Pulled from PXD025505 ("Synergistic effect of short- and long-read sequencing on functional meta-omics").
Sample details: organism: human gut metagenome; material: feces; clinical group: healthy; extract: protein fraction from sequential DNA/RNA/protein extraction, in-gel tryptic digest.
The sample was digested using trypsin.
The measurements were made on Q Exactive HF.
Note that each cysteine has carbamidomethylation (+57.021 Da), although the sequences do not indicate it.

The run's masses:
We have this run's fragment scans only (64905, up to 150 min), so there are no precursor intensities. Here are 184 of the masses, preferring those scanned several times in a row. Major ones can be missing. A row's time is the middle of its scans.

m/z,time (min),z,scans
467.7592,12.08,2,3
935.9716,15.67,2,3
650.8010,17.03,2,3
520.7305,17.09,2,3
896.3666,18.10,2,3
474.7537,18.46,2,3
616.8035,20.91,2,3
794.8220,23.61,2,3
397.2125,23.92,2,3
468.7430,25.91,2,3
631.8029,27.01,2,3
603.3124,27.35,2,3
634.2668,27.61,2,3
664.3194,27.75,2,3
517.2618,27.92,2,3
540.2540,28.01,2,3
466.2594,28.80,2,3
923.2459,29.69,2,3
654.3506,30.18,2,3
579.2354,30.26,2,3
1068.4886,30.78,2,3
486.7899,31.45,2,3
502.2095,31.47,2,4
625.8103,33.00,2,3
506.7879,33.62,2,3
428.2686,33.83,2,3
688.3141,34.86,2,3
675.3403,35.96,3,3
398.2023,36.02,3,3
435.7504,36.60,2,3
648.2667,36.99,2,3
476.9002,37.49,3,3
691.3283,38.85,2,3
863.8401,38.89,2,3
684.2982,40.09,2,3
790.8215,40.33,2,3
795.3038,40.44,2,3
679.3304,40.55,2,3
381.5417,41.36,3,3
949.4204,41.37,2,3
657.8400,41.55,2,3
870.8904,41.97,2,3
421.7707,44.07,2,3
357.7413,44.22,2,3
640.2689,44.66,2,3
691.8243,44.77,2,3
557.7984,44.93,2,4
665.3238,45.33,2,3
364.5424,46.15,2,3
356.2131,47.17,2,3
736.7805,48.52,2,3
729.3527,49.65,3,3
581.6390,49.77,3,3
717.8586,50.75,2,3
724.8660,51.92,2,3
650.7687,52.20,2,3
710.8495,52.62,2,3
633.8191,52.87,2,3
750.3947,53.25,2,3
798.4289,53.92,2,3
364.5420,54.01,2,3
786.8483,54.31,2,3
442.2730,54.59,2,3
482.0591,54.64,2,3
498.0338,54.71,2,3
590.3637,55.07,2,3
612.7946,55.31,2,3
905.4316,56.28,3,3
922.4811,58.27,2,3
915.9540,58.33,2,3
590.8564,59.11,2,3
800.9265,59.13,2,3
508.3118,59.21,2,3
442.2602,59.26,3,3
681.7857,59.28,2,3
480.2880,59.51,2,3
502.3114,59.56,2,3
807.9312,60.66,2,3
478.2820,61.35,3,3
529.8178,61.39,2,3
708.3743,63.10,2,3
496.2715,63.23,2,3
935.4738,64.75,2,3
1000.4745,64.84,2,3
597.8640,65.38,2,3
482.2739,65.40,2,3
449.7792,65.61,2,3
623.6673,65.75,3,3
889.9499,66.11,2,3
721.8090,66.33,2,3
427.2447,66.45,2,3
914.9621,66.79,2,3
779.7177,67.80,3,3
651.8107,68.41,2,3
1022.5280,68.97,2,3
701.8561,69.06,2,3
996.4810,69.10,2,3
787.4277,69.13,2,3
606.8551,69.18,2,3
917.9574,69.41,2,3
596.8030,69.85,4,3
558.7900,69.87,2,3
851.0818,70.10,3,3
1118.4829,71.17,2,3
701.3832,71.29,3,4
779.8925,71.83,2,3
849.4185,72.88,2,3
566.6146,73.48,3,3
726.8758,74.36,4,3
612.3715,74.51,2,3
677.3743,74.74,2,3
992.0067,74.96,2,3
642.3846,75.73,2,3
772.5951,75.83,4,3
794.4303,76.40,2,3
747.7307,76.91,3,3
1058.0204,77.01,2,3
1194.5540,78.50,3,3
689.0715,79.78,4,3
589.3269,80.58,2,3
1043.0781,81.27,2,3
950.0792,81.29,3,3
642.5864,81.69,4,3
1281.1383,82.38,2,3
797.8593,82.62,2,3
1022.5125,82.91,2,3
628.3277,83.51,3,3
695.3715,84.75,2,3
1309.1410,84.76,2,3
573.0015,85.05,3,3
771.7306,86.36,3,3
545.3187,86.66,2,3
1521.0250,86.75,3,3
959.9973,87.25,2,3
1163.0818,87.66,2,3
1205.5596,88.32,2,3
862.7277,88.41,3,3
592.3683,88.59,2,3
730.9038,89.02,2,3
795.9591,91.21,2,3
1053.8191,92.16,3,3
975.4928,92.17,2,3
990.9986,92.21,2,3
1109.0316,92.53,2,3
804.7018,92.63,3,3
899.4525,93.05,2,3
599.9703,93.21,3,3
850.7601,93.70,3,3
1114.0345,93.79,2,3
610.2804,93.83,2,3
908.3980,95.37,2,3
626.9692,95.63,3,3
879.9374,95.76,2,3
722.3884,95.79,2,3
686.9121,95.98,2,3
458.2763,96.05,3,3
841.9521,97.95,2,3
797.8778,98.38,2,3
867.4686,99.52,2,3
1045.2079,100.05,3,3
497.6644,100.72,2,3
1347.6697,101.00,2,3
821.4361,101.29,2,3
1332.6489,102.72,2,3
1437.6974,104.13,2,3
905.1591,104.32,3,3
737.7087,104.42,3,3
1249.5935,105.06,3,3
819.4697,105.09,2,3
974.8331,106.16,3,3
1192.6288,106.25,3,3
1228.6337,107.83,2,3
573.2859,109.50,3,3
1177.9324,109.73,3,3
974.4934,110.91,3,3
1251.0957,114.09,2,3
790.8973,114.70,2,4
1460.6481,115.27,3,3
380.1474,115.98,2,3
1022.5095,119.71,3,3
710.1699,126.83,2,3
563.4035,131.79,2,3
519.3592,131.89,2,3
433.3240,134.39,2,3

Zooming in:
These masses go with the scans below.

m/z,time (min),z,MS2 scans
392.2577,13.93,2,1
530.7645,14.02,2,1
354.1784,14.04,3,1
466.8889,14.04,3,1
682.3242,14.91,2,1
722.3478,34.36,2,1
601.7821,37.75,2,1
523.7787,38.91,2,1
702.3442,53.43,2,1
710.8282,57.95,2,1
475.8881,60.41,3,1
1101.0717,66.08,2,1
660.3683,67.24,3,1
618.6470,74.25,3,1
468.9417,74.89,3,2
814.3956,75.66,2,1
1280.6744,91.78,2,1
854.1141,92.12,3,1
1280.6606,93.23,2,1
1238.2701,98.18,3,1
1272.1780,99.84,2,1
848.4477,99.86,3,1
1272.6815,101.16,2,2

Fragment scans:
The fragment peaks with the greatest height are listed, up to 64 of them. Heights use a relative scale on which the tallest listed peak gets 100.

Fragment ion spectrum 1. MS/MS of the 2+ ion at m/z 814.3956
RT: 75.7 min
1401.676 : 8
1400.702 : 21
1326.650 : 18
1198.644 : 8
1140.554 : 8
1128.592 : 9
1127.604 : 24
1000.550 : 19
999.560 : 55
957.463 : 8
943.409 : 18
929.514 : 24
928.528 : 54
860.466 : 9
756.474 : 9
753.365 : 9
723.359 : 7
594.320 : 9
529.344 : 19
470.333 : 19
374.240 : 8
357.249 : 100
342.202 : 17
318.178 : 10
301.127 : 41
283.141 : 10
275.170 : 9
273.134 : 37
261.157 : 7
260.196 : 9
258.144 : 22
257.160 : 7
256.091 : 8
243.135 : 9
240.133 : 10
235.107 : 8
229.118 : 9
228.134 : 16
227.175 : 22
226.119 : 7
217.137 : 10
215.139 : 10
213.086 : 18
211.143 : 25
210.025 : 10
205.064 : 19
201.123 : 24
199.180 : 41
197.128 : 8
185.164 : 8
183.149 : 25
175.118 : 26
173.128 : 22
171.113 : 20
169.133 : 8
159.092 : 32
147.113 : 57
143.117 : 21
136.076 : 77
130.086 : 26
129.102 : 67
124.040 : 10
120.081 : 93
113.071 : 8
Ions assigned: 147.113 is y1 | 261.157 is y2 | 318.178 is y3 | 594.320 is y5 | 723.359 is y6 | 957.463 is y8 | 171.113 is b2 | 129.102 is y1-H2O | 130.086 is y1-NH3 | 143.117 is a2 | 136.076 is immonium Y
Sequence: LGLEEEYAEYLGNK 99%

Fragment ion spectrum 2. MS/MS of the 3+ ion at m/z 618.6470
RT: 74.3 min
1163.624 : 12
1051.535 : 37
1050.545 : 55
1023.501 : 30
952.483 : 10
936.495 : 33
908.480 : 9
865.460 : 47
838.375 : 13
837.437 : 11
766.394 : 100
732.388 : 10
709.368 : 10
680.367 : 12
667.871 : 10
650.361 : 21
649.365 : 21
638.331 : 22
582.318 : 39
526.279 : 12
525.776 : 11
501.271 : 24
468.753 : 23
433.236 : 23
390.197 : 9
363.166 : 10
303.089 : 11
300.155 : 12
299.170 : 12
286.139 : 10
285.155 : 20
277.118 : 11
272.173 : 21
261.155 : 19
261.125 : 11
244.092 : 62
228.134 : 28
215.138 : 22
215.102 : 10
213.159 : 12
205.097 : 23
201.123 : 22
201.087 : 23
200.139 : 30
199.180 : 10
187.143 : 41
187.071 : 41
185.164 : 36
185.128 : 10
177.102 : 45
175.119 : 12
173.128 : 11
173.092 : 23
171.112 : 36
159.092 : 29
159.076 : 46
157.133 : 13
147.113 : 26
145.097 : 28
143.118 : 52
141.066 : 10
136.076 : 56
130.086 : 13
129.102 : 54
Ions assigned: 175.119 is y1 | 272.173 is y2 | 501.271 is y5 | 638.331 is y6 | 709.368 is y7 | 766.394 is y8 | 865.460 is y9 | 433.236 is y9^2+ | 936.495 is y10 | 468.753 is y10^2+ | 1050.545 is y11 | 525.776 is y11^2+ | 1163.624 is y12 | 582.318 is y12^2+ | 187.071 is b2 | 244.092 is b3 | 159.076 is a2 | 228.134 is internal-AVG | 285.155 is internal-NAV | 299.170 is internal-INA | 300.155 is internal-EAV | 526.279 is y11^2+ isotope
Sequence: DAGFEAVINAVGAHSAAPR selected as M+1 99%

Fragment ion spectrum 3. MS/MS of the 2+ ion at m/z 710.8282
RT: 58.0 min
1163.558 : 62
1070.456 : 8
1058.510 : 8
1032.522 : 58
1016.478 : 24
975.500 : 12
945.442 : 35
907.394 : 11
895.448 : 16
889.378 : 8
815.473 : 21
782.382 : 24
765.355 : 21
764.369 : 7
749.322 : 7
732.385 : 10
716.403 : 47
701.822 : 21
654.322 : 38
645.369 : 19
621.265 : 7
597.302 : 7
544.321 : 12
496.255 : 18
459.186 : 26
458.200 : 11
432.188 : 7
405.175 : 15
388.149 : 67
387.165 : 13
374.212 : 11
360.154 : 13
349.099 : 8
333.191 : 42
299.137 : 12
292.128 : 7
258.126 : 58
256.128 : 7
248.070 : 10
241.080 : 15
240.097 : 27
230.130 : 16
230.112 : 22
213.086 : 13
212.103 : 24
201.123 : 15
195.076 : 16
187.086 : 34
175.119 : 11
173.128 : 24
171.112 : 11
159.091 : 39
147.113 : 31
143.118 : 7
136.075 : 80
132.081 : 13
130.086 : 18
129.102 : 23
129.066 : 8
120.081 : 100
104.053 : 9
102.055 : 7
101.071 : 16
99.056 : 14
Ions assigned: 147.113 is y1 | 333.191 is y2 | 496.255 is y3 | 597.302 is y4 | 654.322 is y5 | 782.382 is y6 | 945.442 is y7 | 1016.478 is y8 | 1163.558 is y9 | 405.175 is b3 | 129.102 is y1-H2O | 130.086 is y1-NH3 | 764.369 is y6-H2O | 765.355 is y6-NH3 | 240.097 is b2-H2O | 241.080 is b2-NH3 | 387.165 is b3-H2O | 388.149 is b3-NH3 | 458.200 is b4-H2O | 459.186 is b4-NH3 | 621.265 is b5-H2O | 749.322 is b6-H2O | 907.394 is b8-H2O | 1070.456 is b9-H2O | 101.071 is a1 | 230.112 is a2 | 701.822 is precursor-H2O^2+ | 292.128 is internal-YQ | 102.055 is immonium E | 120.081 is immonium F | 136.075 is immonium Y | 159.091 is immonium W
Sequence: QEFAYQGTYWK 99%

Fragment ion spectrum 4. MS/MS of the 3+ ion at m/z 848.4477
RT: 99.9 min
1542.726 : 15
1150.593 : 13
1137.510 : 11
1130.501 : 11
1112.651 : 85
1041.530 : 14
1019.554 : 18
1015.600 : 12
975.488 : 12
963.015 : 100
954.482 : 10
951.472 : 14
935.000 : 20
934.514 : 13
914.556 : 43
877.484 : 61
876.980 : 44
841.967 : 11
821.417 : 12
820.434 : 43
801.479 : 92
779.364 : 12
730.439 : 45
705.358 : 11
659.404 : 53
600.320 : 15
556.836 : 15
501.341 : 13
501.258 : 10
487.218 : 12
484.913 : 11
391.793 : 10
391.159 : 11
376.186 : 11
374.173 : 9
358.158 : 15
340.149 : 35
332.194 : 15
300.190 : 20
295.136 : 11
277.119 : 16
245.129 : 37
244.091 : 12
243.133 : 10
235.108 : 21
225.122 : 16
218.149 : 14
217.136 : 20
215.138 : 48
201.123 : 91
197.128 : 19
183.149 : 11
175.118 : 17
Ions assigned: 218.149 is y2 | 501.341 is y5 | 659.404 is y7 | 730.439 is y8 | 801.479 is y9 | 914.556 is y10 | 1015.600 is y11 | 1112.651 is y12 | 556.836 is y12^2+ | 201.123 is b2 | 300.190 is b3 | 600.320 is b5 | 1041.530 is b10 | 935.000 is y19-H2O^2+ | 197.128 is internal-TL-H2O | 215.138 is internal-TL | 244.091 is internal-EN | 277.119 is internal-FE | 376.186 is internal-VFE | 391.159 is internal-FEN
Sequence: TVVWNGPMGVFENPTLAAGTLAVAK 99%

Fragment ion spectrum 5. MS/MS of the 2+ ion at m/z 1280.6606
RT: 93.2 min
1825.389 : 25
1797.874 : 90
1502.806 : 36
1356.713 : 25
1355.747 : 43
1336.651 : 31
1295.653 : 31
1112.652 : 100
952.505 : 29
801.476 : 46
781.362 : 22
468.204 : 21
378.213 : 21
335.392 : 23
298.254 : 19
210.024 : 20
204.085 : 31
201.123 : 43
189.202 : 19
Compared with scan 4, this peptide measures about 16.99 Da heavier. Recurring here: that scan's b2, y9 and y12.
Ions assigned: 801.476 is y9 | 1112.652 is y12 | 1355.747 is y14 | 1502.806 is y15 | 201.123 is b2
Sequence: TVVWN[+0.9840]GPM[+15.9949]GVFENPTLAAGTLAVAK 55%

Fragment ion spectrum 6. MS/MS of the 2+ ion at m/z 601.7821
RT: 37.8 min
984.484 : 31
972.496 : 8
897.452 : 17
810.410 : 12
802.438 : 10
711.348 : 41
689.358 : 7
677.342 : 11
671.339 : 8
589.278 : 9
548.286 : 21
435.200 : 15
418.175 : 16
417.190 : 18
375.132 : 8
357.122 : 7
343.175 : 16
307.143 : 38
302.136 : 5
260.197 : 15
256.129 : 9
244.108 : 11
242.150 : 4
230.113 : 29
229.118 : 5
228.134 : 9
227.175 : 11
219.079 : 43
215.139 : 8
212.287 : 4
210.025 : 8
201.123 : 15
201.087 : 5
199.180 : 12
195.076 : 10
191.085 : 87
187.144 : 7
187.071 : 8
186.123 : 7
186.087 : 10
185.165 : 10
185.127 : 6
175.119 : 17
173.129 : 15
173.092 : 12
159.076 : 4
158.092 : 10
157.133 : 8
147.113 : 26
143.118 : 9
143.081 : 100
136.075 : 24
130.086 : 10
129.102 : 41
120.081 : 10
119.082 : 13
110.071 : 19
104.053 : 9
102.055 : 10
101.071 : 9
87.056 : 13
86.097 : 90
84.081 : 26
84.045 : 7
Ions assigned: 147.113 is y1 | 307.143 is y2 | 435.200 is y3 | 548.286 is y4 | 711.348 is y5 | 810.410 is y6 | 897.452 is y7 | 984.484 is y8 | 219.079 is b2 | 129.102 is y1-H2O | 130.086 is y1-NH3 | 417.190 is y3-H2O | 418.175 is y3-NH3 | 375.132 is b4-H2O | 191.085 is a2 | 242.150 is internal-LQ | 84.045 is immonium Q-NH3 | 84.081 is immonium K-NH3 | 86.097 is immonium L/I | 101.071 is immonium Q | 104.053 is immonium M | 136.075 is immonium Y
Sequence: SMSSVYLQCK 99%

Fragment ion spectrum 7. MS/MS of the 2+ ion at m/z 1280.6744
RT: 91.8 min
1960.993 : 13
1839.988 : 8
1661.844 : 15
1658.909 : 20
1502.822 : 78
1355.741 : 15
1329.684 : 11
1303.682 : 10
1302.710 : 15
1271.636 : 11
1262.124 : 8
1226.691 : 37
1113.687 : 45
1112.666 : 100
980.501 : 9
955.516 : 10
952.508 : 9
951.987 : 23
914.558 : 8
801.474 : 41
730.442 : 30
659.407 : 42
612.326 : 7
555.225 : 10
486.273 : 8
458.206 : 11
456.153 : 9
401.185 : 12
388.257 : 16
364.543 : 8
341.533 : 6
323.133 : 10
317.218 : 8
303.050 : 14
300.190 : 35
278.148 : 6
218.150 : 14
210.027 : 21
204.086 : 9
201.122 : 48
Ions assigned: 218.150 is y2 | 317.218 is y3 | 388.257 is y4 | 659.407 is y7 | 730.442 is y8 | 801.474 is y9 | 914.558 is y10 | 1112.666 is y12 | 1226.691 is y13 | 1355.741 is y14 | 1502.822 is y15 | 1658.909 is y17 | 951.987 is y19^2+ | 980.501 is y20^2+ | 201.122 is b2 | 300.190 is b3 | 486.273 is b4 | 1271.636 is precursor-NH3^2+ | 401.185 is internal-PM[+15.9949]GV
Sequence: TVVWNGPM[+15.9949]GVFENPTLAAGTLAVAK selected as M+1 85% / TVVWN[+0.9840]GPM[+15.9949]GVFENPTLAAGTLAVAK 10%

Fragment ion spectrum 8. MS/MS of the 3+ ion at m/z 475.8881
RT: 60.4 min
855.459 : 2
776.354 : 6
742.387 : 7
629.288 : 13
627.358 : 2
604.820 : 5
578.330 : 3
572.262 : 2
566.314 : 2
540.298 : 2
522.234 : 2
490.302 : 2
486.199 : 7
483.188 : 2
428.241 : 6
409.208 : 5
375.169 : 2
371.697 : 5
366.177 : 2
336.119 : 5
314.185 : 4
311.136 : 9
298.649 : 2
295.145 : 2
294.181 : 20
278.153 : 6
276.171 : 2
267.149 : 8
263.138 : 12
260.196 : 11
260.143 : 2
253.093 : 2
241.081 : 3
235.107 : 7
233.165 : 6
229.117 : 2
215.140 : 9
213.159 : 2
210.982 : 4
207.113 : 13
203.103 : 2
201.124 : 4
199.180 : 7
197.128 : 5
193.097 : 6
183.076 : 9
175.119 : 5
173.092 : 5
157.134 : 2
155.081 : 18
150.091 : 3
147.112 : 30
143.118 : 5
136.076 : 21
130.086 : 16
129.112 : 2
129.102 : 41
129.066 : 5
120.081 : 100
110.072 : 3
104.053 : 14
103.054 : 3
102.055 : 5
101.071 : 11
Ions assigned: 147.112 is y1 | 294.181 is y2 | 409.208 is y3 | 572.262 is y4 | 629.288 is y5 | 776.354 is y6 | 260.143 is b2 | 375.169 is b3 | 522.234 is b4 | 129.102 is y1-H2O | 130.086 is y1-NH3 | 276.171 is y2-H2O | 336.119 is internal-GYD | 483.188 is internal-FGYD | 101.071 is immonium Q | 104.053 is immonium M | 120.081 is immonium F | 136.076 is immonium Y
Sequence: MKDFQFGYDFK 99%

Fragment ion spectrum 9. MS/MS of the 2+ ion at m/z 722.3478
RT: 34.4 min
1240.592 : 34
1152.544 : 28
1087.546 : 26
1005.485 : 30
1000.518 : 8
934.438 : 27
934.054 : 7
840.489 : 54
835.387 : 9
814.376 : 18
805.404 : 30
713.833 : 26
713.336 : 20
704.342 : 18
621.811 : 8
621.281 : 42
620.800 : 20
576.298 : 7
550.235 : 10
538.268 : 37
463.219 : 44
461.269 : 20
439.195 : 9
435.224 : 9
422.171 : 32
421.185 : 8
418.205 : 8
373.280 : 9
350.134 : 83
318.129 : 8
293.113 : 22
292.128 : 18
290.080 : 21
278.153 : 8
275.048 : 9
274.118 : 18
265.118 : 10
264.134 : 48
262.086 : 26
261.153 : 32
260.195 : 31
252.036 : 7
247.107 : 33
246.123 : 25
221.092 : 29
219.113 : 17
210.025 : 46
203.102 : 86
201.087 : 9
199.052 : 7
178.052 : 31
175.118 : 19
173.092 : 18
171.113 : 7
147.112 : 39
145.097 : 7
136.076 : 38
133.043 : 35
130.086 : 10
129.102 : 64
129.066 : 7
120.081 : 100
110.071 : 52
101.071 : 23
Ions assigned: 147.112 is y1 | 261.153 is y2 | 461.269 is y4 | 704.342 is y6 | 805.404 is y7 | 934.438 is y8 | 1005.485 is y9 | 1152.544 is y10 | 292.128 is b2 | 439.195 is b3 | 129.102 is y1-H2O | 130.086 is y1-NH3 | 274.118 is b2-H2O | 421.185 is b3-H2O | 422.171 is b3-NH3 | 101.071 is a1 | 264.134 is a2 | 713.336 is precursor-H2O^2+ | 713.833 is precursor-NH3^2+ | 120.081 is immonium F | 136.076 is immonium Y
Sequence: QYFAETDQTVNK 90%

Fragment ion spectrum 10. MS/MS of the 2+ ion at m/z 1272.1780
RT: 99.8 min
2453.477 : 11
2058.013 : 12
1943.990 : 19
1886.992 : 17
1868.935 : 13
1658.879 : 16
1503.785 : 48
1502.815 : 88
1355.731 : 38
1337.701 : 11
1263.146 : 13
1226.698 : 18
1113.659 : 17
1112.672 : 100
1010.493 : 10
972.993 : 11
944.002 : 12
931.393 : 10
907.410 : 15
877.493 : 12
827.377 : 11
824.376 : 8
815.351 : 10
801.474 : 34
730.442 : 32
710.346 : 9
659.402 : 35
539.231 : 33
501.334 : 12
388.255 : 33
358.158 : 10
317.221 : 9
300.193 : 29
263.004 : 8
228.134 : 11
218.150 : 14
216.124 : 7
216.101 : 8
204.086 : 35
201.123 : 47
Same neutral mass as scan 4, at another charge and at about the same time. The peaks in common include that scan's b2, b3, y2, y5, y7, y8, y9 and y12.
Ions assigned: 218.150 is y2 | 317.221 is y3 | 388.255 is y4 | 501.334 is y5 | 659.402 is y7 | 730.442 is y8 | 801.474 is y9 | 1112.672 is y12 | 1226.698 is y13 | 1355.731 is y14 | 1502.815 is y15 | 1658.879 is y17 | 1886.992 is y19 | 944.002 is y19^2+ | 1943.990 is y20 | 201.123 is b2 | 300.193 is b3 | 1263.146 is precursor-H2O^2+
Sequence: TVVWNGPMGVFENPTLAAGTLAVAK 90%

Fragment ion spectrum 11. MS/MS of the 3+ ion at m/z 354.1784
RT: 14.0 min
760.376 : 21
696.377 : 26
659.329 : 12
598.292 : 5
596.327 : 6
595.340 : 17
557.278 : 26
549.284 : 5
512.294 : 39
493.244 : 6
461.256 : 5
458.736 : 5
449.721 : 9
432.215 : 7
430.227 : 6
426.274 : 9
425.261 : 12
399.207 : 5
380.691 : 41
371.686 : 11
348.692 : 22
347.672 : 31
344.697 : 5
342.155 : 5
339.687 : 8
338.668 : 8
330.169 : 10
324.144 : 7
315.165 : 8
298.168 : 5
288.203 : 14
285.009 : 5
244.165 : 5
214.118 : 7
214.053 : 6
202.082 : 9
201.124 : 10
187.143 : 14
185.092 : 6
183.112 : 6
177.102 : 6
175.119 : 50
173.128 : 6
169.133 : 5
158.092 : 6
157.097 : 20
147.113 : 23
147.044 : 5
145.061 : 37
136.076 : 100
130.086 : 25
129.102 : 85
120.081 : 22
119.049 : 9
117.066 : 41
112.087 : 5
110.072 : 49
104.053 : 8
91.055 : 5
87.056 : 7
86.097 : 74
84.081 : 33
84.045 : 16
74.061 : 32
Ions assigned: 175.119 is y1 | 288.203 is y2 | 425.261 is y3 | 512.294 is y4 | 659.329 is y5 | 330.169 is y5^2+ | 760.376 is y6 | 380.691 is y6^2+ | 430.227 is y7^2+ | 458.736 is y8^2+ | 145.061 is b2 | 202.082 is b3 | 158.092 is y1-NH3 | 298.168 is y5-CH4SO^2+ | 696.377 is y6-CH4SO | 348.692 is y6-CH4SO^2+ | 371.686 is y6-H2O^2+ | 117.066 is a2 | 214.118 is internal-GGV | 315.165 is internal-GGVT | 74.061 is immonium T | 86.097 is immonium L/I | 104.053 is immonium M | 110.072 is immonium H | 112.087 is immonium R-NH3
Sequence: SGGVTM[+15.9949]SHLR 99%

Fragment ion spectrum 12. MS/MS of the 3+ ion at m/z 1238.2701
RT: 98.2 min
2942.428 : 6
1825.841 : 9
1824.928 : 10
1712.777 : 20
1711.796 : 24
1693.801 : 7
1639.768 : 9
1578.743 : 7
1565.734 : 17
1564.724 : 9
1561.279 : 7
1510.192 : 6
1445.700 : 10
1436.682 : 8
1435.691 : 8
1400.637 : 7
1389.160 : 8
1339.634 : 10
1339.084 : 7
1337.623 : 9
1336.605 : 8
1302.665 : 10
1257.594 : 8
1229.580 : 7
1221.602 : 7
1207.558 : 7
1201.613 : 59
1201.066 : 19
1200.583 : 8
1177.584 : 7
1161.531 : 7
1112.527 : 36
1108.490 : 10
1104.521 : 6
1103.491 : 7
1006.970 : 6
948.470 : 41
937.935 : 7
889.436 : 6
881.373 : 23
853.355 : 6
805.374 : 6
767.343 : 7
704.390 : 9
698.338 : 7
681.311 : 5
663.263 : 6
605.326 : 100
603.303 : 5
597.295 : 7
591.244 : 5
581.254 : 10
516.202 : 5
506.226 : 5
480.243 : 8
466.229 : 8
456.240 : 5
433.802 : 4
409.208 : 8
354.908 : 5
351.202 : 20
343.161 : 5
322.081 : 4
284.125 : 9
Ions assigned: none
Sequence: not identified

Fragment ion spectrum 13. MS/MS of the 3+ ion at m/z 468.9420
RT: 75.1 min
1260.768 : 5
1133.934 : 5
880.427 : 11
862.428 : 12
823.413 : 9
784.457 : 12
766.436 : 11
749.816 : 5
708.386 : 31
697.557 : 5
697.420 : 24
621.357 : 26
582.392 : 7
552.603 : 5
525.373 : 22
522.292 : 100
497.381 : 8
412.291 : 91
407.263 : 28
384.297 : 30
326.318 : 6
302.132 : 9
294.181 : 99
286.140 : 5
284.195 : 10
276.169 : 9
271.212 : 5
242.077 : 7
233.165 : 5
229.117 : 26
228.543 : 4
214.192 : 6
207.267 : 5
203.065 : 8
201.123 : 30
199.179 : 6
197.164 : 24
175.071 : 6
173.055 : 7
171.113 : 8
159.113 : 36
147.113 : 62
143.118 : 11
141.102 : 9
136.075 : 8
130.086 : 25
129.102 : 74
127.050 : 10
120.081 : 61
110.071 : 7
Ions assigned: 147.113 is y1 | 294.181 is y2 | 407.263 is y3 | 522.292 is y4 | 621.357 is y5 | 708.386 is y6 | 823.413 is y7 | 880.427 is y8 | 412.291 is b4 | 525.373 is b5 | 582.392 is b6 | 697.420 is b7 | 784.457 is b8 | 129.102 is y1-H2O | 130.086 is y1-NH3 | 276.169 is y2-H2O | 862.428 is y8-H2O | 141.102 is b3-H2O^2+ | 766.436 is b8-H2O | 214.192 is a2 | 271.212 is a3 | 384.297 is a4 | 497.381 is a5 | 143.118 is internal-LG-CO | 171.113 is internal-LG | 173.055 is internal-GD | 175.071 is internal-DS-CO | 201.123 is internal-DI-CO | 203.065 is internal-DS | 229.117 is internal-DI | 284.195 is internal-LGL | 286.140 is internal-LGD | 302.132 is internal-DSV | 120.081 is immonium F
Sequence: KLGLLGDSVDIFK 99%

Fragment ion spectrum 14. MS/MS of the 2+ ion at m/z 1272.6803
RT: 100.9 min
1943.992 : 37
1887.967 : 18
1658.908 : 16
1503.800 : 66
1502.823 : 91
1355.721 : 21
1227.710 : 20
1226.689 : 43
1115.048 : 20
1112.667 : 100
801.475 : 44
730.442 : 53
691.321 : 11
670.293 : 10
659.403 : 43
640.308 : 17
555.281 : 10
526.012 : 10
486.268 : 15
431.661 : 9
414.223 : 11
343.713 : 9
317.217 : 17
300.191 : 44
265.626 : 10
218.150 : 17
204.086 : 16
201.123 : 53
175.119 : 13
Ions assigned: 218.150 is y2 | 317.217 is y3 | 659.403 is y7 | 730.442 is y8 | 801.475 is y9 | 1112.667 is y12 | 1226.689 is y13 | 1502.823 is y15 | 1658.908 is y17 | 1943.992 is y20 | 201.123 is b2 | 300.191 is b3 | 486.268 is b4 | 640.308 is b6-NH3
Sequence: TVVWNGPMGVFENPTLAAGTLAVAK selected as M+1 80% / TVVWN[+0.9840]GPMGVFENPTLAAGTLAVAK 20%

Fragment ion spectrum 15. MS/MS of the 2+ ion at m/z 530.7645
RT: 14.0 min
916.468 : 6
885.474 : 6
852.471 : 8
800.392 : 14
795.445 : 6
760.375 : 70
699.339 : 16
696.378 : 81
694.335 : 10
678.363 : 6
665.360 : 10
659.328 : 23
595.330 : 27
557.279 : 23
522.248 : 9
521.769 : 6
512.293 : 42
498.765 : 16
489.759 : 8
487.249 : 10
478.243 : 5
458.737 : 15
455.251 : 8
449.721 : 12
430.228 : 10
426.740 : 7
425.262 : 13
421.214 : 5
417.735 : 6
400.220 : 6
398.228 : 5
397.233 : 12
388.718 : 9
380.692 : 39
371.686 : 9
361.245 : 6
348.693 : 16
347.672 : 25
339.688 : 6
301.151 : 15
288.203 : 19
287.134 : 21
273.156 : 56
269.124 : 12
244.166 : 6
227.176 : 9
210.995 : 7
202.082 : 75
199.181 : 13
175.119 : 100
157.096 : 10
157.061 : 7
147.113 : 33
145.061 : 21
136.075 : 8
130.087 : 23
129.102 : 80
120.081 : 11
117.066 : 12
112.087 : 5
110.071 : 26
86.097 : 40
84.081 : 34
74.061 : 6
The same neutral mass as scan 11, in a different charge state and at about the same time. Shared peaks include that scan's y2, y3, y4, y5, y6, y6^2+, y7^2+ and y8^2+.
Ions assigned: 175.119 is y1 | 288.203 is y2 | 425.262 is y3 | 512.293 is y4 | 659.328 is y5 | 760.375 is y6 | 380.692 is y6^2+ | 430.228 is y7^2+ | 916.468 is y8 | 458.737 is y8^2+ | 487.249 is y9^2+ | 145.061 is b2 | 202.082 is b3 | 301.151 is b4 | 595.330 is y5-CH4SO | 696.378 is y6-CH4SO | 348.693 is y6-CH4SO^2+ | 371.686 is y6-H2O^2+ | 795.445 is y7-CH4SO | 398.228 is y7-CH4SO^2+ | 852.471 is y8-CH4SO | 426.740 is y8-CH4SO^2+ | 455.251 is y9-CH4SO^2+ | 478.243 is y9-H2O^2+ | 117.066 is a2 | 273.156 is a4 | 498.765 is precursor-CH4SO^2+ | 522.248 is precursor-NH3^2+ | 129.102 is internal-GV-CO | 157.096 is internal-GV | 74.061 is immonium T | 86.097 is immonium L/I | 110.071 is immonium H | 112.087 is immonium R-NH3
Sequence: SGGVTM[+15.9949]SHLR 99%

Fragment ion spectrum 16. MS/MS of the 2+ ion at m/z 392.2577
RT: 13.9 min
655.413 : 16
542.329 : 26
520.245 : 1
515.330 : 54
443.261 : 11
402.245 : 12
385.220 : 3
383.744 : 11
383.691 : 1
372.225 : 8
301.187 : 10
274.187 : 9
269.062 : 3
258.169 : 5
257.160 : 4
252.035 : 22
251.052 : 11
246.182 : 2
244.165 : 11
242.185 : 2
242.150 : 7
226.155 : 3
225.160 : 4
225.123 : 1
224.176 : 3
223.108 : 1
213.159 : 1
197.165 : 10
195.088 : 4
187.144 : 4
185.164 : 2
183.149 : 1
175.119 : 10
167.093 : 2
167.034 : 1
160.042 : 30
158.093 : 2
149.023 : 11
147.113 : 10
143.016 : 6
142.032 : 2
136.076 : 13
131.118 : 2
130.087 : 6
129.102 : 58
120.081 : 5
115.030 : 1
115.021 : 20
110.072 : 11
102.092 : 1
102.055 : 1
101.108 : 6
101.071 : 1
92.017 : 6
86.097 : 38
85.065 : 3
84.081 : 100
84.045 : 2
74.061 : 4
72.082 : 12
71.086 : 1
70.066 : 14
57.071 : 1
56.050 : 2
Ions assigned: 147.113 is y1 | 244.165 is y2 | 301.187 is y3 | 372.225 is y4 | 443.261 is y5 | 542.329 is y6 | 655.413 is y7 | 242.185 is b2 | 129.102 is y1-H2O | 130.087 is y1-NH3 | 226.155 is y2-H2O | 224.176 is b2-H2O | 225.160 is b2-NH3 | 101.108 is a1 | 383.744 is precursor-NH3^2+ | 242.150 is internal-VAA | 70.066 is immonium P | 72.082 is immonium V | 84.081 is immonium K-NH3 | 86.097 is immonium L/I
Sequence: KLVAAGPK 99%

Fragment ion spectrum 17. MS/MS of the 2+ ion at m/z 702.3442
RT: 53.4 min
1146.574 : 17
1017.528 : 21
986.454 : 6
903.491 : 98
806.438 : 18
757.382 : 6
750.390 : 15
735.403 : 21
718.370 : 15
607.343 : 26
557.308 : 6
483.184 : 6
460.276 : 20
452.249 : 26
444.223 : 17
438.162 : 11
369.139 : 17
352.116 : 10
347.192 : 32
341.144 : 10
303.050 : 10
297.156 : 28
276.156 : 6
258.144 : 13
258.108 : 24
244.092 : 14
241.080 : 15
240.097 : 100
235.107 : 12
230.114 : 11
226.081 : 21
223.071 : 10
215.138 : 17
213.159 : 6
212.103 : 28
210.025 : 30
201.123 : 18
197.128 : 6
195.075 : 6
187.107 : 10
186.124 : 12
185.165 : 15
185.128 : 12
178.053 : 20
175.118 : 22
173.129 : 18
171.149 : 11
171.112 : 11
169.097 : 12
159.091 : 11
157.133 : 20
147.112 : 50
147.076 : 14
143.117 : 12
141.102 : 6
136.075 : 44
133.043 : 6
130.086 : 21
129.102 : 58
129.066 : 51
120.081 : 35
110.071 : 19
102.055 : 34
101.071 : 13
Ions assigned: 147.112 is y1 | 276.156 is y2 | 347.192 is y3 | 460.276 is y4 | 607.343 is y5 | 735.403 is y6 | 806.438 is y7 | 903.491 is y8 | 452.249 is y8^2+ | 1017.528 is y9 | 1146.574 is y10 | 258.108 is b2 | 129.102 is y1-H2O | 130.086 is y1-NH3 | 258.144 is y2-H2O | 718.370 is y6-NH3 | 240.097 is b2-H2O | 241.080 is b2-NH3 | 369.139 is b3-H2O | 483.184 is b4-H2O | 102.055 is a1 | 230.114 is a2 | 141.102 is internal-PA-CO | 157.133 is internal-LA-CO | 169.097 is internal-PA | 185.128 is internal-LA | 212.103 is internal-NP | 226.081 is internal-EN-H2O | 244.092 is internal-EN | 297.156 is internal-PAQ | 341.144 is internal-ENP | 444.223 is internal-PAQF | 557.308 is internal-PAQFL | 101.071 is immonium Q | 120.081 is immonium F
Sequence: EQENPAQFLAEK 99%

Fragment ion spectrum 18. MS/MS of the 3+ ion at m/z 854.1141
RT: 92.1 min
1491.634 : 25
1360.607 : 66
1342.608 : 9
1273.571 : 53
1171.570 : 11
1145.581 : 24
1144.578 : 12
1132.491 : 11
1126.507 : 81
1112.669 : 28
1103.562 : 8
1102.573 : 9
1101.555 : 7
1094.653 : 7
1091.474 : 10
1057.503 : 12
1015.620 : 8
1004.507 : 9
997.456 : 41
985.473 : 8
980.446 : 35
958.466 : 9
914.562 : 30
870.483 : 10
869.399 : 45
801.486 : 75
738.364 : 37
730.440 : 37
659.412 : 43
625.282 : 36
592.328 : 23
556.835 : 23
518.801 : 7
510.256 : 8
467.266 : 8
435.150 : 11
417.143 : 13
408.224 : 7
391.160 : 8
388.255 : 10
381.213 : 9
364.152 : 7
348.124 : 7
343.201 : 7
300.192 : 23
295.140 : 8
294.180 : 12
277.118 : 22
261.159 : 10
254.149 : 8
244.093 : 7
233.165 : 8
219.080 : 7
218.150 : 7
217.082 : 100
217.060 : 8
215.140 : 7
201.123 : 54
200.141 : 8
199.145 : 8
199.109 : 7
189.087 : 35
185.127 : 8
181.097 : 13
Ions assigned: 218.150 is y2 | 388.255 is y4 | 659.412 is y7 | 730.440 is y8 | 801.486 is y9 | 914.562 is y10 | 1015.620 is y11 | 1112.669 is y12 | 556.835 is y12^2+ | 201.123 is b2 | 300.192 is b3 | 1057.503 is b10 | 200.141 is y2-H2O | 1094.653 is y12-H2O | 343.201 is internal-AGTL | 391.160 is internal-FEN
Sequence: TVVWNGPM[+15.9949]GVFENPTLAAGTLAVAK selected as M+1 75% / TVVWNGPM[+15.9949]GVFEN[+0.9840]PTLAAGTLAVAK 5%

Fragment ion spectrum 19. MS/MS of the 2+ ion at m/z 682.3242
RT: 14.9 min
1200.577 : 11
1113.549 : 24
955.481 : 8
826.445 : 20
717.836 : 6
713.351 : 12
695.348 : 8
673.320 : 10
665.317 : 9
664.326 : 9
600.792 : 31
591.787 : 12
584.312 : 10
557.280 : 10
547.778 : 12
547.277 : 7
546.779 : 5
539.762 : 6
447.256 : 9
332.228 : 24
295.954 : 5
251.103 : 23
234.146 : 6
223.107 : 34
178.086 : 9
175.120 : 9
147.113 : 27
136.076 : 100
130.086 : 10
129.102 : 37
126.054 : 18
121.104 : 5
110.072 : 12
Ions assigned: 147.113 is y1 | 332.228 is y3 | 447.256 is y4 | 584.312 is y5 | 713.351 is y6 | 826.445 is y7 | 955.481 is y8 | 1113.549 is y10 | 557.280 is y10^2+ | 1200.577 is y11 | 600.792 is y11^2+ | 251.103 is b2 | 129.102 is y1-H2O | 130.086 is y1-NH3 | 695.348 is y6-H2O | 591.787 is y11-H2O^2+ | 223.107 is a2 | 673.320 is precursor-H2O^2+ | 110.072 is immonium H | 136.076 is immonium Y
Sequence: YSGTELEHDGKK 90%

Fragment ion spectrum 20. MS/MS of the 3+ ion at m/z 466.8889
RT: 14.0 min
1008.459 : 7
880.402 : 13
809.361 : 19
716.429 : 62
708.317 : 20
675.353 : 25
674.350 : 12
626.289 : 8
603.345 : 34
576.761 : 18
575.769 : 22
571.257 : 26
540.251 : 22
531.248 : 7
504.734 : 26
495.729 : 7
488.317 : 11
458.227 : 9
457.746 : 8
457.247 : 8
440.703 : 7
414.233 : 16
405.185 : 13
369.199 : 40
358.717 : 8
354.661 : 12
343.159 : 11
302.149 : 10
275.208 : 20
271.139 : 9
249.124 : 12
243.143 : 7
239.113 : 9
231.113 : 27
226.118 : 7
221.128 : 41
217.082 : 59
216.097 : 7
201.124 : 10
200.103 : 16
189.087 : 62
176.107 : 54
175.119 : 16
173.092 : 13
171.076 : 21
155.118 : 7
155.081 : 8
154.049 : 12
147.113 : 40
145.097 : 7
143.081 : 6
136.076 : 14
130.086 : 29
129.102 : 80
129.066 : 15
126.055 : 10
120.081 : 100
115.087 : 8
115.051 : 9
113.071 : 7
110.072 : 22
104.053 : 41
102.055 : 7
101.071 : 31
Ions assigned: 175.119 is y1 | 369.199 is y3 | 571.257 is y5 | 708.317 is y6 | 354.661 is y6^2+ | 809.361 is y7 | 405.185 is y7^2+ | 880.402 is y8 | 440.703 is y8^2+ | 1008.459 is y10 | 504.734 is y10^2+ | 540.251 is y11^2+ | 575.769 is y12^2+ | 626.289 is y13^2+ | 249.124 is b2 | 495.729 is y10-H2O^2+ | 531.248 is y11-H2O^2+ | 231.113 is b2-H2O | 302.149 is b3-H2O | 221.128 is a2 | 200.103 is internal-AAG | 271.139 is internal-AAGA | 110.072 is immonium H | 120.081 is immonium F
Sequence: FTAAGAATHSDHGR 99%

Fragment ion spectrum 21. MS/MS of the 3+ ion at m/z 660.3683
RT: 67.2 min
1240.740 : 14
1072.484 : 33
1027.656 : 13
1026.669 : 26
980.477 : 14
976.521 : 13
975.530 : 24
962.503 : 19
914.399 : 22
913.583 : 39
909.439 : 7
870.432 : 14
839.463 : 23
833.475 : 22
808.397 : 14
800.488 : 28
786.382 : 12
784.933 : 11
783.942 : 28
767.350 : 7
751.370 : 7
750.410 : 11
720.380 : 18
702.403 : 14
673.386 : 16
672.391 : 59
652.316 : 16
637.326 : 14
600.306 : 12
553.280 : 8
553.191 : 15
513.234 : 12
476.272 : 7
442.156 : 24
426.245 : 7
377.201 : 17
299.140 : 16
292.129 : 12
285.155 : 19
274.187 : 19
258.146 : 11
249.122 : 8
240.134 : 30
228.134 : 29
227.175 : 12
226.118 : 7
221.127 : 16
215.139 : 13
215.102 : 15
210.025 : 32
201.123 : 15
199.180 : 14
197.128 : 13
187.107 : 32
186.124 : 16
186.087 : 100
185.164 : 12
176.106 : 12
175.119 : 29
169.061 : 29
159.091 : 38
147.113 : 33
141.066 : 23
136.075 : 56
Ions assigned: 147.113 is y1 | 377.201 is y3 | 476.272 is y4 | 672.391 is y6 | 800.488 is y7 | 913.583 is y8 | 1026.669 is y9 | 1240.740 is y11 | 702.403 is y12^2+ | 783.942 is y13^2+ | 186.087 is b2 | 285.155 is b3 | 258.146 is y2-H2O | 839.463 is y14-NH3^2+ | 169.061 is b2-NH3 | 136.075 is immonium Y
Sequence: ANVQYYDVILKPVVTEK 99%

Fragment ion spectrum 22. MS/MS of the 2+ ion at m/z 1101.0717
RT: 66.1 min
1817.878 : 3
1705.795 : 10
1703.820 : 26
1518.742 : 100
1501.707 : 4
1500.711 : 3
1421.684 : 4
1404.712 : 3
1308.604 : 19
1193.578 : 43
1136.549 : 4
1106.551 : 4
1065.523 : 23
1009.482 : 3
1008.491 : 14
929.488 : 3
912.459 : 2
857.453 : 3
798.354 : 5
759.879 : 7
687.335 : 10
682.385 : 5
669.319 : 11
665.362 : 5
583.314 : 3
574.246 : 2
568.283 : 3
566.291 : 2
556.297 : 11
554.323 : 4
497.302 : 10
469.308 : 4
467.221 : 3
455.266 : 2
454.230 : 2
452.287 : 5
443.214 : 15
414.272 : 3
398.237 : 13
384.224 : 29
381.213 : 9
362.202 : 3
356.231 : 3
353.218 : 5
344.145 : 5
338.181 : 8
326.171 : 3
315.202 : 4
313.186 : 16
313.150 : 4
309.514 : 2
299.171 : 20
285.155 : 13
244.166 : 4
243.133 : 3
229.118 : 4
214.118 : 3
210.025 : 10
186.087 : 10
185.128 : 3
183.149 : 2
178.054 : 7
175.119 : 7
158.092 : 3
Ions assigned: 175.119 is y1 | 338.181 is y2 | 467.221 is y3 | 669.319 is y5 | 798.354 is y6 | 1008.491 is y8 | 1065.523 is y9 | 1136.549 is y10 | 1193.578 is y11 | 1308.604 is y12 | 1421.684 is y13 | 1518.742 is y14 | 759.879 is y14^2+ | 1703.820 is y16 | 313.186 is b3 | 384.224 is b4 | 497.302 is b5 | 554.323 is b6 | 682.385 is b7 | 158.092 is y1-NH3 | 1500.711 is y14-H2O | 1501.707 is y14-NH3 | 665.362 is b7-NH3 | 356.231 is a4 | 185.128 is internal-AL | 186.087 is internal-NA | 214.118 is internal-VN | 229.118 is internal-ID | 243.133 is internal-IE | 285.155 is internal-VNA | 299.171 is internal-NAL | 326.171 is internal-PID | 398.237 is internal-VNAL | 454.230 is internal-QPID
Sequence: VVNALGQPIDGAGPIETTEYR selected as M+1 99%

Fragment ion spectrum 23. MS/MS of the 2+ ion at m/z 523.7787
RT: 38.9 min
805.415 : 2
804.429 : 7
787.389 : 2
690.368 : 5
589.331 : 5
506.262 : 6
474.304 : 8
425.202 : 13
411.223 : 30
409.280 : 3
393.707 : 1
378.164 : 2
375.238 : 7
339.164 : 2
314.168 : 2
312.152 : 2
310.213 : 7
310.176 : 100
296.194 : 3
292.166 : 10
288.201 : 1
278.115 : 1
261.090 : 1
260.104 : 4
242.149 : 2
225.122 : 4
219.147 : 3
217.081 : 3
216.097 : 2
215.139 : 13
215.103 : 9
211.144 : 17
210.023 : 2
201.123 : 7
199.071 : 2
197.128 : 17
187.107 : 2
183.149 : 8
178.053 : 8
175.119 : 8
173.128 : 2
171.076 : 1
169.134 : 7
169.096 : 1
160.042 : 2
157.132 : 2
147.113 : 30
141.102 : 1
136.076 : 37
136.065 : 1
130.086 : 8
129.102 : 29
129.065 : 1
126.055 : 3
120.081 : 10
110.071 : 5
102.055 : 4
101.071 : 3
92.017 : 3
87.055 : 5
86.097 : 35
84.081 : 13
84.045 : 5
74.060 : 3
Ions assigned: 175.119 is y1 | 288.201 is y2 | 375.238 is y3 | 474.304 is y4 | 589.331 is y5 | 690.368 is y6 | 804.429 is y7 | 787.389 is y7-NH3 | 393.707 is y7-H2O^2+ | 225.122 is b2-H2O | 339.164 is b3-H2O | 102.055 is a1 | 215.139 is a2 | 74.060 is immonium T | 84.045 is immonium E-H2O | 86.097 is immonium L/I | 87.055 is immonium N
Sequence: ELNTDVSLR 99%

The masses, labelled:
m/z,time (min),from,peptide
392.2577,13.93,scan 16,KLVAAGPK
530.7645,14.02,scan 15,SGGVTM[+15.9949]SHLR
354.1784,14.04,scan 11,SGGVTM[+15.9949]SHLR
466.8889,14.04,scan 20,FTAAGAATHSDHGR
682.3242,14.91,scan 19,YSGTELEHDGKK
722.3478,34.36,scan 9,QYFAETDQTVNK
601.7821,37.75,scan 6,SMSSVYLQCK
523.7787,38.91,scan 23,ELNTDVSLR
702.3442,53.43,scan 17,EQENPAQFLAEK
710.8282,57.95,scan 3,QEFAYQGTYWK
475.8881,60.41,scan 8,MKDFQFGYDFK
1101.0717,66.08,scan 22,VVNALGQPIDGAGPIETTEYR selected as M+1
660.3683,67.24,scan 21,ANVQYYDVILKPVVTEK
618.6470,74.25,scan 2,DAGFEAVINAVGAHSAAPR selected as M+1
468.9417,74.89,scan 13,KLGLLGDSVDIFK
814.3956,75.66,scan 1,LGLEEEYAEYLGNK
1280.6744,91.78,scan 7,TVVWNGPM[+15.9949]GVFENPTLAAGTLAVAK selected as M+1
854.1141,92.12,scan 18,TVVWNGPM[+15.9949]GVFENPTLAAGTLAVAK selected as M+1 (uncertain)
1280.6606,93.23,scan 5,TVVWN[+0.9840]GPM[+15.9949]GVFENPTLAAGTLAVAK (uncertain)
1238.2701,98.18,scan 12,unknown
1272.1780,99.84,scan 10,TVVWNGPMGVFENPTLAAGTLAVAK
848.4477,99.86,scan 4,TVVWNGPMGVFENPTLAAGTLAVAK
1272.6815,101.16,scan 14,TVVWNGPMGVFENPTLAAGTLAVAK selected as M+1 (uncertain)